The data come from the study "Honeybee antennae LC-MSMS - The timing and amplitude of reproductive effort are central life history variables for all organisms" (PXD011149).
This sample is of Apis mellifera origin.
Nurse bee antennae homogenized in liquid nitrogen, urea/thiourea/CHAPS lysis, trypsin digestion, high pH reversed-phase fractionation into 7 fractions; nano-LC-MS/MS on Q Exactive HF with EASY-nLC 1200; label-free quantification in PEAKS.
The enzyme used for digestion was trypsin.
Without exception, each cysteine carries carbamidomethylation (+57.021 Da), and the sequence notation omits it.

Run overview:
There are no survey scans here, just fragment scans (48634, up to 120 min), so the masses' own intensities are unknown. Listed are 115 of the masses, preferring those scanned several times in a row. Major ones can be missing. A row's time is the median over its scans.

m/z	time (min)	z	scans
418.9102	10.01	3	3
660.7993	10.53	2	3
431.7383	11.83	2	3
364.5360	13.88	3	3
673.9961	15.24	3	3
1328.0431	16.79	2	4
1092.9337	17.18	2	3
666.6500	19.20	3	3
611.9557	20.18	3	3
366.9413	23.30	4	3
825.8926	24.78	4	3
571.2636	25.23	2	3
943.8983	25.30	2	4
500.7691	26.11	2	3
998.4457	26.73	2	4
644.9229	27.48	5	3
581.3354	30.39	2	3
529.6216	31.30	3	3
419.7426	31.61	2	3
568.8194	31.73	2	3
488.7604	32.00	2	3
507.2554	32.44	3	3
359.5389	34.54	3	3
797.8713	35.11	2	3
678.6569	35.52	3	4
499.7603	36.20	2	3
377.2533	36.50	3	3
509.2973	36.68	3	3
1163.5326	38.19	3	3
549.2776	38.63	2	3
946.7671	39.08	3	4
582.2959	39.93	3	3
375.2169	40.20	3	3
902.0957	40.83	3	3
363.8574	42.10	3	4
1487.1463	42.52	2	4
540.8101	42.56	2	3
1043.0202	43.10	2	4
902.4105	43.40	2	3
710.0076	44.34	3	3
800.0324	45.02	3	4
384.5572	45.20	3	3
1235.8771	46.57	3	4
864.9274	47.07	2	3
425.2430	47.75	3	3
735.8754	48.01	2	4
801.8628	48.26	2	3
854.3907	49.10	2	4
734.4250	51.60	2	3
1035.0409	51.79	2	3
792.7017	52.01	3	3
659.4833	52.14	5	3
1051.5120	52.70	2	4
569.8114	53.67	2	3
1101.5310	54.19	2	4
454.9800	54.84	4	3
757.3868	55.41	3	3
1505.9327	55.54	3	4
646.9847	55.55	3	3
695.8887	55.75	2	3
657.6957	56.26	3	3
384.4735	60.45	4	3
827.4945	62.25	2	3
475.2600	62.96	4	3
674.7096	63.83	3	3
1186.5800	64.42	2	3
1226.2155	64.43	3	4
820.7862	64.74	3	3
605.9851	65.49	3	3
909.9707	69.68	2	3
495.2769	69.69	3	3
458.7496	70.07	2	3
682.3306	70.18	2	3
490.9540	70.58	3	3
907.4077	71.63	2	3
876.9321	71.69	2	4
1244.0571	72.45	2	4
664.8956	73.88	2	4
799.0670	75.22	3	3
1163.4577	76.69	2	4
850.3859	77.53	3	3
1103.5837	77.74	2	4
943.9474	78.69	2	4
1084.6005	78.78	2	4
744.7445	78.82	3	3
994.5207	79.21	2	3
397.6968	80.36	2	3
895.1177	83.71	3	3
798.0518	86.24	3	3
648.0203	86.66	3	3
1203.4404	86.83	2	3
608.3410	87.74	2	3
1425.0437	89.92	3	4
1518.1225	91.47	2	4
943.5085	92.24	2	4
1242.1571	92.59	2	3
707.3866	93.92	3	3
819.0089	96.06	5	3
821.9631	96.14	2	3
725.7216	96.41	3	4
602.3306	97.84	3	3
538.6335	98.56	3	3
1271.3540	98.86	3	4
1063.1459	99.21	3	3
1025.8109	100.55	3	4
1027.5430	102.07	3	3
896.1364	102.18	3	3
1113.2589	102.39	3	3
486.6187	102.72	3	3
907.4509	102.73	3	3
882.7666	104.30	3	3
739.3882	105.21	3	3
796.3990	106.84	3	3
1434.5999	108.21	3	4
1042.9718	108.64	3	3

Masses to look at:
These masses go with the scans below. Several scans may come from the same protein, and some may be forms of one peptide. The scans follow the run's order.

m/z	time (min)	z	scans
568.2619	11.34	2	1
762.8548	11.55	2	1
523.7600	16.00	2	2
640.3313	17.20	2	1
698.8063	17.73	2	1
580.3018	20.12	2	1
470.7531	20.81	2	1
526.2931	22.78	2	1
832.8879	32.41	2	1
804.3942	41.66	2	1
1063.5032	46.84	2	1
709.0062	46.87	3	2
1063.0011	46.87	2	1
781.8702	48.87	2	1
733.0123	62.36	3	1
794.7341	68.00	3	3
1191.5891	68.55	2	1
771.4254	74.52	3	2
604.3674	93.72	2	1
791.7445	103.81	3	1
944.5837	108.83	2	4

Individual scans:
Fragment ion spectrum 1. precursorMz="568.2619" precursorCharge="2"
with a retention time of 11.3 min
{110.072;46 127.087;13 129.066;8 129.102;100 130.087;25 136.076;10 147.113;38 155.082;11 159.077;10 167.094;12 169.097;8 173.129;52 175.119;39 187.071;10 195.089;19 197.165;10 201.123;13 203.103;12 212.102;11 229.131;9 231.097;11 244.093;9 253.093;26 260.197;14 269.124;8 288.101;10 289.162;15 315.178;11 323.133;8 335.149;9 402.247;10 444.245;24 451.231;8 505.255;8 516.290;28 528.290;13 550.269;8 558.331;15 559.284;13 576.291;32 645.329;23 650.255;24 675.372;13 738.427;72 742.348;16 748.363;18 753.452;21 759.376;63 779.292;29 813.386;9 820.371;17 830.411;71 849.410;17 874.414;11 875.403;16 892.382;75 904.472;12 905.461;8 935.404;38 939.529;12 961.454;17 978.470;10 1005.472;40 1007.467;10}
Possible identities:
1. SSMANENLGGR (99%)
Source protein: Cardiomyopathy-associated protein 5 isoform X1 (LOC412763, A0A7M7IJP0)
Ion assignments:
175.119: y1
288.101: b3-H2O
289.162: y3
402.247: y4
516.290: y5
645.329: y6
742.348: y7-NH3
759.376: y7
813.386: y8-NH3
830.411: y8
961.454: y9
Likely also present: HGPNVAPSNLK, 2+, precursor 567.31. Ions: y1 147.113, b2 195.089, y2 260.197, b5 505.255, b6 576.291, b9 874.414, y9 939.529

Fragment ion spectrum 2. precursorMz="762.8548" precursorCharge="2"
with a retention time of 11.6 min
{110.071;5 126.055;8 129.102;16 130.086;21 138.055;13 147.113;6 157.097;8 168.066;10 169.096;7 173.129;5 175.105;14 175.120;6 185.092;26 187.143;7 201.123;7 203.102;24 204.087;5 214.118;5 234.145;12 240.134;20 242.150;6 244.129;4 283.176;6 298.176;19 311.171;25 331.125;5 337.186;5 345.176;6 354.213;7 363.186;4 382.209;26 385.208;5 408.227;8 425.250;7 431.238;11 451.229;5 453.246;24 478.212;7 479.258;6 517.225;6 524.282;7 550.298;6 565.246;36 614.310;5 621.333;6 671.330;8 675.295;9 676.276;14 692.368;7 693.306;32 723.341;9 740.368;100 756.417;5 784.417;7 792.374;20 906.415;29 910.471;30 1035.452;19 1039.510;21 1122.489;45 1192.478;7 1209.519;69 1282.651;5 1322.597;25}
Possible identities:
1. TTLSSENVQSDESK (99%)
Source protein: SH3 domain-binding glutamic acid-rich protein homolog isoform X1 (551916, A0A7M7TFY2)
Ion assignments:
129.102: y1-H2O
130.086: y1-NH3
147.113: y1
173.129: internal LS-CO
175.105: a2
185.092: b2-H2O
201.123: internal LS
203.102: b2
214.118: internal NV
234.145: y2
298.176: b3-H2O
331.125: internal SEN
345.176: y3-H2O
363.186: y3
385.208: b4-H2O
478.212: y4
565.246: y5
675.295: y6-H2O
676.276: y6-NH3
693.306: y6
792.374: y7
906.415: y8
1035.452: y9
1122.489: y10
1192.478: y11-NH3
1209.519: y11
1322.597: y12

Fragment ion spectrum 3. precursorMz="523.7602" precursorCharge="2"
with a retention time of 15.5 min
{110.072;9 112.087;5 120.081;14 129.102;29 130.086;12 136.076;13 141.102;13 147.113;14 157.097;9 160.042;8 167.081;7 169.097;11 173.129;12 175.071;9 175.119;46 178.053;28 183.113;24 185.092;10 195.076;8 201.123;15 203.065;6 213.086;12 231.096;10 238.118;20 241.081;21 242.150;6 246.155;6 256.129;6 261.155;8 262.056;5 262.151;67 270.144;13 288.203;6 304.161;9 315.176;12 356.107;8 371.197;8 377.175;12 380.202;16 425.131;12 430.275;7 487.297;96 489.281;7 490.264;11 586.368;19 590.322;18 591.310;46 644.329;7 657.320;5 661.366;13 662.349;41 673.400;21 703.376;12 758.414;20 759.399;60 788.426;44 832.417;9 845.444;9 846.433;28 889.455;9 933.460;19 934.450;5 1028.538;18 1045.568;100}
Possible identities:
1. EEDSVGALAR (99%)
Source protein: phenylalanine 4-monooxygenase (LOC408622, A0A7M7R7N6)
Ion assignments:
112.087: imm. R-NH3
175.119: y1
231.096: a2
241.081: b2-H2O
242.150: internal GAL
246.155: y2
356.107: b3-H2O
430.275: y4
487.297: y5
586.368: y6
673.400: y7
788.426: y8

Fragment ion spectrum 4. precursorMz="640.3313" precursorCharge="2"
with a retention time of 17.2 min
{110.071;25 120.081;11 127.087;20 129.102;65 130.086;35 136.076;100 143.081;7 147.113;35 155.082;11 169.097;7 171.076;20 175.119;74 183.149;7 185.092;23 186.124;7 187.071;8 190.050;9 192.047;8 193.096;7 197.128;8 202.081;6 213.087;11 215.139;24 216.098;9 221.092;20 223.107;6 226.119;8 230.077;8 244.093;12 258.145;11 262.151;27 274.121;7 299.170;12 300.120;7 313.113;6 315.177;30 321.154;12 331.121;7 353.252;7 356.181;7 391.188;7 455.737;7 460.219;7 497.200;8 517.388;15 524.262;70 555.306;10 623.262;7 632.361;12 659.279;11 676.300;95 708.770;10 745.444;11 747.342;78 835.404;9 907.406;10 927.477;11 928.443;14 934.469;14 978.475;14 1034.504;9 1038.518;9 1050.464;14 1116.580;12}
Possible identities:
1. YGENAIEEVKK (80%)
Source protein: Sugar phosphate phosphatase (551009, A0A7M7R9Y3), if the peptide is right
Ion assignments:
129.102: y1-H2O
130.086: y1-NH3
136.076: imm. Y
147.113: y1
193.096: a2
221.092: b2
632.361: y5
745.444: y6
1116.580: y10

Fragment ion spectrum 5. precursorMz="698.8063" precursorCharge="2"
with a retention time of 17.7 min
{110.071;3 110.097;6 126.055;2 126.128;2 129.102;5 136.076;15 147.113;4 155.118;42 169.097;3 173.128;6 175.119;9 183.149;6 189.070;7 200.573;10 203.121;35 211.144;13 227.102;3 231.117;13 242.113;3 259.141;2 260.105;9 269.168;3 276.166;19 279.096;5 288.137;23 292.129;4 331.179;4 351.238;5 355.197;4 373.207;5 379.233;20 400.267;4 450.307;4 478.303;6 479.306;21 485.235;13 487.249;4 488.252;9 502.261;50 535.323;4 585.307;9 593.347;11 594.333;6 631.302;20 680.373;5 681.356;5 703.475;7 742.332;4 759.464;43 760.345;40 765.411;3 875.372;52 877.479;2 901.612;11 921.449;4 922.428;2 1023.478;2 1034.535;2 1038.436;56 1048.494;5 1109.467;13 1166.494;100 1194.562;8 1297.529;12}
Possible identities:
1. VMGAYDEEPETR (99%)
Source protein: Cyclin-Q (412342, A0A7M7G954)
Ion assignments:
136.076: imm. Y
175.119: y1
189.070: internal MG
203.121: a2
227.102: internal EP
231.117: b2
259.141: y2-NH3
260.105: internal MGA
276.166: y2
279.096: internal YD
288.137: b3
292.129: internal GAY
485.235: y4-NH3
502.261: y4
631.302: y5
742.332: y6-H2O
760.345: y6
875.372: y7
1038.436: y8
1109.467: y9
1166.494: y10
1297.529: y11

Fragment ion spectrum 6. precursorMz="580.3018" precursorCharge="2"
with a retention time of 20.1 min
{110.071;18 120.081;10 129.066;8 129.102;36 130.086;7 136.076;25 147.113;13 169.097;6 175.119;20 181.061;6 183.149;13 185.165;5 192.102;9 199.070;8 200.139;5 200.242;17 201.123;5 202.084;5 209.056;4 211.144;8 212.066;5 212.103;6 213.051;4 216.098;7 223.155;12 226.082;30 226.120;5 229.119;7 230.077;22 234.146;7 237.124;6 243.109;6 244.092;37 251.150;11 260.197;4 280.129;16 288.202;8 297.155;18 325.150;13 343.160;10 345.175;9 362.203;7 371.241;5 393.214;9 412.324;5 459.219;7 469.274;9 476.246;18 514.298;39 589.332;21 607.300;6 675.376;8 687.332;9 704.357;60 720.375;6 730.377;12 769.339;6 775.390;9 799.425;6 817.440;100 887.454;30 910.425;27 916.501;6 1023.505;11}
Possible identities:
1. ENVIDLNQSK (99%)
Source protein: SH3 domain-binding glutamic acid-rich protein homolog isoform X1 (551916, A0A7M7TFY2)
Ion assignments:
129.102: y1-H2O
130.086: y1-NH3
147.113: y1
201.123: internal ID-CO
216.098: a2
226.082: b2-H2O
229.119: internal ID
234.146: y2
243.109: internal NQ
244.092: b2
325.150: b3-H2O
343.160: b3
345.175: y3-NH3
362.203: y3
459.219: y4-NH3
476.246: y4
589.332: y5
687.332: y6-NH3
704.357: y6
799.425: y7-H2O
817.440: y7
916.501: y8

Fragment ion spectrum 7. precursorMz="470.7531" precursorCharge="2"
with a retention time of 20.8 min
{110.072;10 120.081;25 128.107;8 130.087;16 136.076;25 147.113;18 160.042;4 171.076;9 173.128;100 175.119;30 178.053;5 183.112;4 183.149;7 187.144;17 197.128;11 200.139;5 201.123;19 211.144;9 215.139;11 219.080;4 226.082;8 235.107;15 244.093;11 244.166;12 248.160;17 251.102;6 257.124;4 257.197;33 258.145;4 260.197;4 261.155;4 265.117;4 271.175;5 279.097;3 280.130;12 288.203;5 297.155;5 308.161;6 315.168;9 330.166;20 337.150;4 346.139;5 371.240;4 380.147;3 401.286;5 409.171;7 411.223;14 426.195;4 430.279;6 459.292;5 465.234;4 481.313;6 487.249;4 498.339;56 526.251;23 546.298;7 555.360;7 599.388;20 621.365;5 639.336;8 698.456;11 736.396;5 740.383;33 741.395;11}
Possible identities:
1. SITIDYTK (99%)
Source protein: Cyclin-Q (412342, A0A7M7G954)
Ion assignments:
130.087: y1-NH3
136.076: imm. Y
147.113: y1
173.128: a2
183.112: b2-H2O
201.123: b2
248.160: y2
330.166: internal TID
380.147: internal DYT
411.223: y3
526.251: y4
639.336: y5
740.383: y6

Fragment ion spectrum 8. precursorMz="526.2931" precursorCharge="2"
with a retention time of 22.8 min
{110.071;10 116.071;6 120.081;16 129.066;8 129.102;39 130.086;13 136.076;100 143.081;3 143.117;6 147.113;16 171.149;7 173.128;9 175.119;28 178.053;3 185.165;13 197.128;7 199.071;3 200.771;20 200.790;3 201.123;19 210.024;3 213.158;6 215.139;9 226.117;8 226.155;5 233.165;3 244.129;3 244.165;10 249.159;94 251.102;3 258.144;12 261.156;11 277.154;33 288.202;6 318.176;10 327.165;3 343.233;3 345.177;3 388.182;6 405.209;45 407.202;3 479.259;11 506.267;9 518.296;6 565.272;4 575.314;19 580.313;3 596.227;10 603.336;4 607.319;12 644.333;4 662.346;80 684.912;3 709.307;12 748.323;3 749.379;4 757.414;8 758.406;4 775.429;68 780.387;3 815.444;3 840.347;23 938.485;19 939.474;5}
Possible identities:
1. IYISGISGNK (99%)
Source protein: SH3 domain-binding glutamic acid-rich protein homolog isoform X1 (551916, A0A7M7TFY2)
Ion assignments:
129.102: y1-H2O
130.086: y1-NH3
136.076: imm. Y
147.113: y1
173.128: internal IS-CO
201.123: internal IS
244.129: y2-NH3
249.159: a2
258.144: internal ISG
261.156: y2
277.154: b2
318.176: y3
345.177: internal SGIS
388.182: y4-NH3
405.209: y4
518.296: y5
575.314: y6
644.333: y7-H2O
662.346: y7
757.414: y8-H2O
758.406: y8-NH3
775.429: y8
938.485: y9

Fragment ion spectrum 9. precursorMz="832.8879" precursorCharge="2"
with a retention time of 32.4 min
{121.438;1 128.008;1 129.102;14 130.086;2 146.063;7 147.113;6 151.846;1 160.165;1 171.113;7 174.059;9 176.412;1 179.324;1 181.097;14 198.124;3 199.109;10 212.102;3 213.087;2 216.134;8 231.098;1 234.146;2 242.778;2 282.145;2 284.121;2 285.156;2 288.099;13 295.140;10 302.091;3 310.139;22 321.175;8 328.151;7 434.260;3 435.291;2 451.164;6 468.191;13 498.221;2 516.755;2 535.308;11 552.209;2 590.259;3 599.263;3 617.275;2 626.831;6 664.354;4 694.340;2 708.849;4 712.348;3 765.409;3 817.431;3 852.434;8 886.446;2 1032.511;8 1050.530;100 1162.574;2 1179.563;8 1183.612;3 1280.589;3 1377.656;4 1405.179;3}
Possible identities:
1. [+42.0106]-MNPTEPTSTETLSSK (99%)
Source protein: Cyclin-Q (412342, A0A7M7G954)
Ion assignments:
129.102: y1-H2O
130.086: y1-NH3
146.063: a1
147.113: y1
171.113: internal PT-CO
174.059: b1
181.097: internal PT-H2O
199.109: internal PT
212.102: internal NP
213.087: internal TE-H2O
216.134: y2-H2O
231.098: internal TE
234.146: y2
288.099: b2
310.139: internal PTE-H2O
321.175: y3
328.151: internal PTE
434.260: y4
468.191: b4-H2O
516.755: y10-H2O++
535.308: y5
617.275: internal PTSTET
664.354: y6
765.409: y7
852.434: y8
1032.511: y10-H2O
1050.530: y10
1179.563: y11
1377.656: y13

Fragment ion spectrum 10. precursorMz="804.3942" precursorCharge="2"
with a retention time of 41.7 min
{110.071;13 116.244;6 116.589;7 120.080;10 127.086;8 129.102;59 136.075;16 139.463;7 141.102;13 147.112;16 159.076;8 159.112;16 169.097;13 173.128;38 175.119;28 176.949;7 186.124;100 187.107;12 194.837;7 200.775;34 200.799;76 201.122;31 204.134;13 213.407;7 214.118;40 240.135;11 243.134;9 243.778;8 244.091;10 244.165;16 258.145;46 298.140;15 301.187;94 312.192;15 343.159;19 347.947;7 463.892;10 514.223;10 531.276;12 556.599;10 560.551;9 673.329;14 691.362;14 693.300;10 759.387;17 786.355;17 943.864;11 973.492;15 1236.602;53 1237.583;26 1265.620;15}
Possible identities:
1. NVEYETIDITEPGK (99%)
Source protein: SH3 domain-binding glutamic acid-rich protein homolog isoform X1 (551916, A0A7M7TFY2)
Ion assignments:
129.102: y1-H2O
136.075: imm. Y
147.112: y1
186.124: a2
187.107: y2-NH3
204.134: y2
214.118: b2
301.187: y3
343.159: b3
531.276: y5
759.387: y7
1265.620: y11

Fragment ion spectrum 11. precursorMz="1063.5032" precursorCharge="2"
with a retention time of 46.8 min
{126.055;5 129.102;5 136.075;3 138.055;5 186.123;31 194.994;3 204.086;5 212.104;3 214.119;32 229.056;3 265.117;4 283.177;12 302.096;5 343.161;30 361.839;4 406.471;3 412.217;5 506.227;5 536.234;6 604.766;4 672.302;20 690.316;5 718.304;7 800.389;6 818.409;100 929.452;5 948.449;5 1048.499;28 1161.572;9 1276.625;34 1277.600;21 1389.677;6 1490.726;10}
Possible identities:
1. NVEYETIDITEPGKEMEK at M+1 (99%)
Source protein: SH3 domain-binding glutamic acid-rich protein homolog isoform X1 (551916, A0A7M7TFY2)
Ion assignments:
129.102: y1-H2O
136.075: imm. Y
186.123: a2
214.119: b2
283.177: internal PGK
343.161: b3
412.217: internal EPGK
506.227: b4
536.234: y4
672.302: internal PGKEME
718.304: b6-H2O
800.389: y7-H2O
818.409: y7
929.452: y8-H2O
1048.499: y9
1161.572: y10
1276.625: y11
1389.677: y12
1490.726: y13

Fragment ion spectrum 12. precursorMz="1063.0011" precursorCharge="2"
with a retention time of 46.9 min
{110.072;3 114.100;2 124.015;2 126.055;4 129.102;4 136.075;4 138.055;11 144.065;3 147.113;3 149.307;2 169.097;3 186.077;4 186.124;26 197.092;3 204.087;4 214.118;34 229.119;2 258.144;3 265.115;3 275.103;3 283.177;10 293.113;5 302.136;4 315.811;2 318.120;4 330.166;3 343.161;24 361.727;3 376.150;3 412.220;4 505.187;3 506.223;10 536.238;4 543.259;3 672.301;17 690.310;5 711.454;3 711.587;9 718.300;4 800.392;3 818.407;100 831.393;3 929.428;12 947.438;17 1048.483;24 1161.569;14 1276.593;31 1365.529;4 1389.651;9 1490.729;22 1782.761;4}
Relative to scan 10, the neutral mass is about 517.21 Da heavier. Recurring here: scan 10's b2, b3 and y1. Shifted by that mass: that scan's y3 to 818.407 (y7 here), y5 to 1048.483 (y9 here), y7 to 1276.593 (y11 here).
Possible identities:
1. NVEYETIDITEPGKEMEK (99%)
Source protein: SH3 domain-binding glutamic acid-rich protein homolog isoform X1 (551916, A0A7M7TFY2)
Ion assignments:
129.102: y1-H2O
136.075: imm. Y
147.113: y1
186.124: a2
197.092: b2-NH3
214.118: b2
229.119: internal VE
258.144: y2-H2O
265.115: internal EY-CO
275.103: internal EY-H2O
283.177: internal PGK
293.113: internal EY
330.166: internal TID
343.161: b3
412.220: internal EPGK
506.223: b4
536.238: y4
543.259: internal PGKEM
672.301: internal PGKEME
718.300: b6-H2O
800.392: y7-H2O
818.407: y7
831.393: b7-H2O
929.428: y8-H2O
947.438: y8
1048.483: y9
1161.569: y10
1276.593: y11
1490.729: y13

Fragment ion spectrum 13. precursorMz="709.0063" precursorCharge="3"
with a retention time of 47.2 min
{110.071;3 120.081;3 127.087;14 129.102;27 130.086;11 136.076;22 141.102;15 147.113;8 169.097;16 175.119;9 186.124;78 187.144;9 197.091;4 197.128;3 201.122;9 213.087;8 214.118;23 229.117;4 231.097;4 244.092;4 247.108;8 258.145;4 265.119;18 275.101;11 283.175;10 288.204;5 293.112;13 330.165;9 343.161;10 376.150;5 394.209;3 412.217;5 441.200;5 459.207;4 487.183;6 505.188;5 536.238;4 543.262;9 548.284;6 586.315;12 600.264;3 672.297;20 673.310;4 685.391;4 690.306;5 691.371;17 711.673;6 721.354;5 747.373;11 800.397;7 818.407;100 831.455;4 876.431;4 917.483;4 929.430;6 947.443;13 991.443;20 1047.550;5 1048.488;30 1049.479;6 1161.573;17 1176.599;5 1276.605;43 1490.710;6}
The same neutral mass as scan 12, at another charge and at about the same time. Shared peaks include scan 12's b3, y1, y4, y7, y8, y9, y10 and y11.
Possible identities:
1. NVEYETIDITEPGKEMEK (99%)
Source protein: SH3 domain-binding glutamic acid-rich protein homolog isoform X1 (551916, A0A7M7TFY2)
Ion assignments:
129.102: y1-H2O
130.086: y1-NH3
136.076: imm. Y
147.113: y1
186.124: a2
197.091: b2-NH3
201.122: internal VE-CO
213.087: internal ET-H2O
214.118: b2
229.117: internal VE
231.097: internal ET
258.145: y2-H2O
265.119: internal EY-CO
275.101: internal EY-H2O
283.175: internal PGK
293.112: internal EY
330.165: internal TID
343.161: b3
412.217: internal EPGK
459.207: internal ETID
536.238: y4
543.262: internal PGKEM
672.297: internal PGKEME
721.354: y6
800.397: y7-H2O
818.407: y7
929.430: y8-H2O
947.443: y8
1048.488: y9
1161.573: y10
1276.605: y11

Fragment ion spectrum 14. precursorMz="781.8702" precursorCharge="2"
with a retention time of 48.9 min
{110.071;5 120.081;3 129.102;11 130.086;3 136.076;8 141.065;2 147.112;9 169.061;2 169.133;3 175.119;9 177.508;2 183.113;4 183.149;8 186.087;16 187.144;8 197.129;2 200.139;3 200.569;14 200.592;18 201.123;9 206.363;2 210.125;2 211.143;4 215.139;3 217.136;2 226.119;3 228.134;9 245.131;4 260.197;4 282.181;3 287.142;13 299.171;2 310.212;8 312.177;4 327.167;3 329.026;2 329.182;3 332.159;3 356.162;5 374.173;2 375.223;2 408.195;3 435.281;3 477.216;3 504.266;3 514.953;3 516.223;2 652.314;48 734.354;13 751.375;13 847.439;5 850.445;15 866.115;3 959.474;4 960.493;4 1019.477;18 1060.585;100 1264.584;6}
Possible identities:
1. ANLNMGDLTEEDLK (99%)
Source protein: Cardiomyopathy-associated protein 5 isoform X1 (LOC412763, A0A7M7IJP0)
Ion assignments:
129.102: y1-H2O
130.086: y1-NH3
147.112: y1
169.061: b2-NH3
186.087: b2
260.197: y2
299.171: b3
375.223: y3
504.266: y4
734.354: y6
847.439: y7
1019.477: y9
1264.584: y11

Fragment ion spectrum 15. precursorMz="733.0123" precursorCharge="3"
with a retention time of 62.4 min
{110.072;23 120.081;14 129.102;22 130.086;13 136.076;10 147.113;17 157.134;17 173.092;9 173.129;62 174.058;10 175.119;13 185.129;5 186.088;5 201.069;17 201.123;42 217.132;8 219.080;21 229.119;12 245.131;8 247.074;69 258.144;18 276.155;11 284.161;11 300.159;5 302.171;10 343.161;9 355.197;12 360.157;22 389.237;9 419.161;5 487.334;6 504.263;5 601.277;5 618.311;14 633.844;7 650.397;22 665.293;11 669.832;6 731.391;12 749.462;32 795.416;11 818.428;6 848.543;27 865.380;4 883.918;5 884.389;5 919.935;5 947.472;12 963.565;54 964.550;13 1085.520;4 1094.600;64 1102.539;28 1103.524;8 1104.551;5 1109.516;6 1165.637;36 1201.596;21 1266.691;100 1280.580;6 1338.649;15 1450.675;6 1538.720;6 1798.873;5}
Possible identities:
1. MDLANNAEHVNQELNDLEK (99%)
Source protein: Nucleoprotein TPR isoform X1 (LOC413792, A0A7M7MP33)
Ion assignments:
110.072: imm. H
129.102: y1-H2O
130.086: y1-NH3
147.113: y1
219.080: a2
247.074: b2
258.144: y2-H2O
276.155: y2
343.161: internal LND
360.157: b3
389.237: y3
504.263: y4
601.277: y5-NH3
618.311: y5
669.832: y11++
731.391: y6
883.918: y15++
1085.520: y9-NH3
1102.539: y9
1201.596: y10
1338.649: y11
1450.675: y12-NH3
1538.720: y13
Likely also present: TVTAMDVVYALKR, 2+, precursor 733.91. Ions: y1 175.119, b2 201.123, b3 302.171, y4 487.334, y5 650.397, y6 749.462, y9 1094.600, y10 1165.637

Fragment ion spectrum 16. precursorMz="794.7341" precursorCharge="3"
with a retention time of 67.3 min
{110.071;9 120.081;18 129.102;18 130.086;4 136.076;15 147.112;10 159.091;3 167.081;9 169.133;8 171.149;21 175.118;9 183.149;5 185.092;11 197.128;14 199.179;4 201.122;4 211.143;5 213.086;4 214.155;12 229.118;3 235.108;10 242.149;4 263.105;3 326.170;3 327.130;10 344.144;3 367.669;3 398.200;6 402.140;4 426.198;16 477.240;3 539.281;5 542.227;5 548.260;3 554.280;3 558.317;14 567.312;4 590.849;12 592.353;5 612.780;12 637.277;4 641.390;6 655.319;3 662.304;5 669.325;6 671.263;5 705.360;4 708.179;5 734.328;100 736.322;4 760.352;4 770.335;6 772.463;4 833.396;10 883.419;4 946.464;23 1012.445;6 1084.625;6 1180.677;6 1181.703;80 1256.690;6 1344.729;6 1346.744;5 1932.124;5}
Possible identities:
1. IPDNVKPPTMDEVLVPCGSWK (99%)
Source protein: Uncharacterized protein LOC551381 (551381, A0A7M7RAL9)
Ion assignments:
129.102: y1-H2O
130.086: y1-NH3
147.112: y1
159.091: imm. W
183.149: a2
211.143: b2
326.170: b3
327.130: internal PDN
344.144: internal DEV
367.669: y6++
426.198: internal PDNV
477.240: y4
539.281: b5
542.227: internal PPTMD
637.277: y5
669.325: b12++
734.328: y6
833.396: y7
946.464: y8

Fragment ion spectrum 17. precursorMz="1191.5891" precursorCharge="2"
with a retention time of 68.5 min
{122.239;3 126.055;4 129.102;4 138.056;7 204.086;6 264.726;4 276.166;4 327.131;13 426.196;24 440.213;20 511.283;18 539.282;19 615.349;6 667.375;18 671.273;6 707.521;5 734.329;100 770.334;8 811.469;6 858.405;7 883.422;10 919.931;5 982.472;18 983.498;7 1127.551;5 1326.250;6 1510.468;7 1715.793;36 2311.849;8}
Possible identities:
1. IPDNVKPPTMDEVLVPCGSWK (60%)
Source protein: Uncharacterized protein LOC551381 (551381, A0A7M7RAL9), if the peptide is right
Ion assignments:
129.102: y1-H2O
327.131: internal PDN
426.196: internal PDNV
440.213: b4
511.283: a5
539.282: b5
667.375: b6
671.273: internal PPTMDE
734.329: y6
858.405: y15++
1715.793: y15

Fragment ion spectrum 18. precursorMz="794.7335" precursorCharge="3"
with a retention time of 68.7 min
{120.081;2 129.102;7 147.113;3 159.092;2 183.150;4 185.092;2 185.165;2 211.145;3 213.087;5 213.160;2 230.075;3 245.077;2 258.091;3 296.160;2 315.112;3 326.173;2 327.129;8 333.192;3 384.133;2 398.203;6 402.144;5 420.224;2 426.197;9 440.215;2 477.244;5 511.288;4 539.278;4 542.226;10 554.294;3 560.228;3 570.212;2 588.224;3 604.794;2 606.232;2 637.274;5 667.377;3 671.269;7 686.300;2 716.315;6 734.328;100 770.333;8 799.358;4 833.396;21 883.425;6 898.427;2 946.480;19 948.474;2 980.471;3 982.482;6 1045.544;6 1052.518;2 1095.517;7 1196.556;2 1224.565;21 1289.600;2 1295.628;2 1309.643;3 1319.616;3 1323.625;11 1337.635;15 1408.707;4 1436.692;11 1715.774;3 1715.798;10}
The same precursor as scan 16. Shared peaks include scan 16's b3, b5, y1, y4, y5, y6, y7 and y8.
Possible identities:
1. IPDNVKPPTMDEVLVPCGSWK (99%)
Source protein: Uncharacterized protein LOC551381 (551381, A0A7M7RAL9)
Ion assignments:
129.102: y1-H2O
147.113: y1
159.092: imm. W
183.150: a2
185.092: internal PD-CO
185.165: internal VL-CO
211.145: b2
213.087: internal PD
213.160: internal VL
230.075: internal DN
245.077: internal DE
258.091: internal PC
296.160: internal PPT
315.112: internal PCG
326.173: b3
327.129: internal PDN
333.192: y2
402.144: internal PCGS
420.224: y3
426.197: internal PDNV
440.215: b4
477.244: y4
511.288: a5
539.278: b5
542.226: internal PPTMD
554.294: internal PDNVK
588.224: internal PCGSW
604.794: b11++
637.274: y5
667.377: b6
671.269: internal PPTMDE
716.315: y6-H2O
734.328: y6
833.396: y7
946.480: y8
1045.544: y9
1289.600: y11
1309.643: a12
1319.616: b12-H2O
1337.635: b12
1408.707: a13
1436.692: b13
1715.798: y15

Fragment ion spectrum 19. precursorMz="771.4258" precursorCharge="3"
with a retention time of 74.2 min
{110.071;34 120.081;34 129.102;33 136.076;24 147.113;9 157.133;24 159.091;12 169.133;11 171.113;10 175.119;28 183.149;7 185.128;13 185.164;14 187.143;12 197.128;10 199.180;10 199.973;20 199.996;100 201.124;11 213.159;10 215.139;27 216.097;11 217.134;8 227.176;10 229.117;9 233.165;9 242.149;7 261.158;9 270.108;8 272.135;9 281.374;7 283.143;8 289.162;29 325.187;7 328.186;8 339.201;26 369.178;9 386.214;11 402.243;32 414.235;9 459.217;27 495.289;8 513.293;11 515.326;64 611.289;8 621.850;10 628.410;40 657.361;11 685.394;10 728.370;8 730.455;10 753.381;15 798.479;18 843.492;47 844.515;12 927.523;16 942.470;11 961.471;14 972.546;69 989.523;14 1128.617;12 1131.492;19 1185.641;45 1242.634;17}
Possible identities:
1. ALTQVLSQANTGGVENTLLLNR (99%)
Source protein: Ragulator complex protein LAMTOR2 homolog (LOC724446, A0A7M7MQK3)
Ion assignments:
157.133: a2
175.119: y1
185.128: b2
216.097: internal TGG
272.135: y2-NH3
289.162: y2
402.243: y3
414.235: b4
495.289: b5-H2O
513.293: b5
515.326: y4
628.410: y5
843.492: y7
972.546: y8
1128.617: y10
1185.641: y11

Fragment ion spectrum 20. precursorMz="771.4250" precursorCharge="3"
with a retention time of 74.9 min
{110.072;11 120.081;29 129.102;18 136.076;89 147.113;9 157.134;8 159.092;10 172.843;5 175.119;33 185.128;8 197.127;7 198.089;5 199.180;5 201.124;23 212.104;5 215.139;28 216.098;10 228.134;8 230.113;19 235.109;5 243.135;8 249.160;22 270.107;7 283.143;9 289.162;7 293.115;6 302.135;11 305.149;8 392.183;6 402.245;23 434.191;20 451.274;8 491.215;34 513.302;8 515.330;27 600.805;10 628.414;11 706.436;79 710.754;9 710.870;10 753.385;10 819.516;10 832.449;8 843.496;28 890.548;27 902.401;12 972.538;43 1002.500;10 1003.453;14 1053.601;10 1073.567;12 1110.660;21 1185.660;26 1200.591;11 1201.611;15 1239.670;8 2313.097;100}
The same precursor as scan 19. The peaks in common include that scan's y1, y2, y3, y4, y5, y7, y8 and y11.
Possible identities:
1. ALTQVLSQANTGGVENTLLLNR (90%)
Source protein: Ragulator complex protein LAMTOR2 homolog (LOC724446, A0A7M7MQK3)
Ion assignments:
157.134: a2
175.119: y1
185.128: b2
198.089: internal TGG-H2O
216.098: internal TGG
289.162: y2
402.245: y3
513.302: b5
515.330: y4
628.414: y5
843.496: y7
972.538: y8
1053.601: y9-H2O
1185.660: y11

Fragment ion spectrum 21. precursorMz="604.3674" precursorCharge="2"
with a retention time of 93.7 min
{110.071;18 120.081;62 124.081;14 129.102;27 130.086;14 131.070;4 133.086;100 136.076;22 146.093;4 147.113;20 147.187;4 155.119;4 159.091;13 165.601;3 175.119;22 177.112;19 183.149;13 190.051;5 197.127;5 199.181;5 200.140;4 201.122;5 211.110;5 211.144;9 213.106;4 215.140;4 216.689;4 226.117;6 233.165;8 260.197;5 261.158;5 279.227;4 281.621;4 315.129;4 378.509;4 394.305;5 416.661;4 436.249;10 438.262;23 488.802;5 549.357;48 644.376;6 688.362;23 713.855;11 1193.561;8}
Possible identities: unknown

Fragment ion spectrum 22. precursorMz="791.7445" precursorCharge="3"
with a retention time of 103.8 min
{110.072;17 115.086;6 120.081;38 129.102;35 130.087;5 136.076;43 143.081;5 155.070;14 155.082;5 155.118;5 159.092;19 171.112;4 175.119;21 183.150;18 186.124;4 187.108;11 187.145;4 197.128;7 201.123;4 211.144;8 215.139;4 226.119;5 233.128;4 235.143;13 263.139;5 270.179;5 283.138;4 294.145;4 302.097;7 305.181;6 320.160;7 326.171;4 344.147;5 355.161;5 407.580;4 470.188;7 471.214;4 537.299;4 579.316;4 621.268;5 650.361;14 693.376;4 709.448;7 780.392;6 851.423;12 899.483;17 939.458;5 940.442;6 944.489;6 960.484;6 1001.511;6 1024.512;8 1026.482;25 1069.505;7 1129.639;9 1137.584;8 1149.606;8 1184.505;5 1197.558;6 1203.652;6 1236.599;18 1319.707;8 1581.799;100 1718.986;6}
Possible identities: no reliable match

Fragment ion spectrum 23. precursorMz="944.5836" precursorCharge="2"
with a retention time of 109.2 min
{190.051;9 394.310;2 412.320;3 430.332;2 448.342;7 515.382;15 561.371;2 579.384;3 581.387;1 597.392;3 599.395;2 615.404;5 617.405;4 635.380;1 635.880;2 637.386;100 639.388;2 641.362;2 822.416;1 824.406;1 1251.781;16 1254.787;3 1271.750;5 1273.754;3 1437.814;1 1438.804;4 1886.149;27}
Possible identities: no confident match

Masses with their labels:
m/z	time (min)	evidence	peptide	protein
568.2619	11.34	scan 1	SSMANENLGGR	Cardiomyopathy-associated protein 5 isoform X1 (A0A7M7IJP0)
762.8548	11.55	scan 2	TTLSSENVQSDESK	SH3 domain-binding glutamic acid-rich protein homolog isoform X1 (A0A7M7TFY2)
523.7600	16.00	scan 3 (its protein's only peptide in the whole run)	EEDSVGALAR	phenylalanine 4-monooxygenase (A0A7M7R7N6) (rests on one peptide)
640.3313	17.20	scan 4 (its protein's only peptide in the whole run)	YGENAIEEVKK (uncertain)	Sugar phosphate phosphatase (A0A7M7R9Y3), if the peptide is right (rests on one peptide)
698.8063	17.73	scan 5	VMGAYDEEPETR	Cyclin-Q (A0A7M7G954)
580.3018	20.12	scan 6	ENVIDLNQSK	SH3 domain-binding glutamic acid-rich protein homolog isoform X1 (A0A7M7TFY2)
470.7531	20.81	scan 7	SITIDYTK	Cyclin-Q (A0A7M7G954)
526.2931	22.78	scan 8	IYISGISGNK	SH3 domain-binding glutamic acid-rich protein homolog isoform X1 (A0A7M7TFY2)
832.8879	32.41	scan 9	[+42.0106]-MNPTEPTSTETLSSK	Cyclin-Q (A0A7M7G954)
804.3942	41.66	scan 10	NVEYETIDITEPGK	SH3 domain-binding glutamic acid-rich protein homolog isoform X1 (A0A7M7TFY2)
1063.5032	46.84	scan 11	NVEYETIDITEPGKEMEK at M+1	SH3 domain-binding glutamic acid-rich protein homolog isoform X1 (A0A7M7TFY2)
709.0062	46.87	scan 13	NVEYETIDITEPGKEMEK	SH3 domain-binding glutamic acid-rich protein homolog isoform X1 (A0A7M7TFY2)
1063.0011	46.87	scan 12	NVEYETIDITEPGKEMEK	SH3 domain-binding glutamic acid-rich protein homolog isoform X1 (A0A7M7TFY2)
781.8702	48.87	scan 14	ANLNMGDLTEEDLK	Cardiomyopathy-associated protein 5 isoform X1 (A0A7M7IJP0)
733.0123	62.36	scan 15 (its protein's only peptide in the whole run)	MDLANNAEHVNQELNDLEK	Nucleoprotein TPR isoform X1 (A0A7M7MP33) (rests on one peptide)
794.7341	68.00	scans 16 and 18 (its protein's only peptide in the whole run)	IPDNVKPPTMDEVLVPCGSWK	Uncharacterized protein LOC551381 (A0A7M7RAL9) (rests on one peptide)
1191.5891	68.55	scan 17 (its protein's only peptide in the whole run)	IPDNVKPPTMDEVLVPCGSWK (uncertain)	Uncharacterized protein LOC551381 (A0A7M7RAL9), if the peptide is right (rests on one peptide)
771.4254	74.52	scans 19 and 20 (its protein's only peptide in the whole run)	ALTQVLSQANTGGVENTLLLNR	Ragulator complex protein LAMTOR2 homolog (A0A7M7MQK3) (rests on one peptide)
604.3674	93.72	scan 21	unknown	-
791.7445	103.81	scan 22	unknown	-
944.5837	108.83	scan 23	unknown	-

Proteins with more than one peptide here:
- Scans 1 and 14: 2 peptides of Cardiomyopathy-associated protein 5 isoform X1 (LOC412763, A0A7M7IJP0). These scans cover residues 1919-1932 and 2027-2037 of its 2727 residues.
- Scans 2, 6, 8, 10, 11, 12 and 13: 5 peptides of SH3 domain-binding glutamic acid-rich protein homolog isoform X1 (551916, A0A7M7TFY2). These scans cover residues 5-14, 31-48, 104-113 and 144-157 of its 192 residues.
- Scans 5, 7 and 9: 3 peptides of Cyclin-Q (412342, A0A7M7G954). These scans cover residues 1-15, 36-43 and 258-269 of its 271 residues.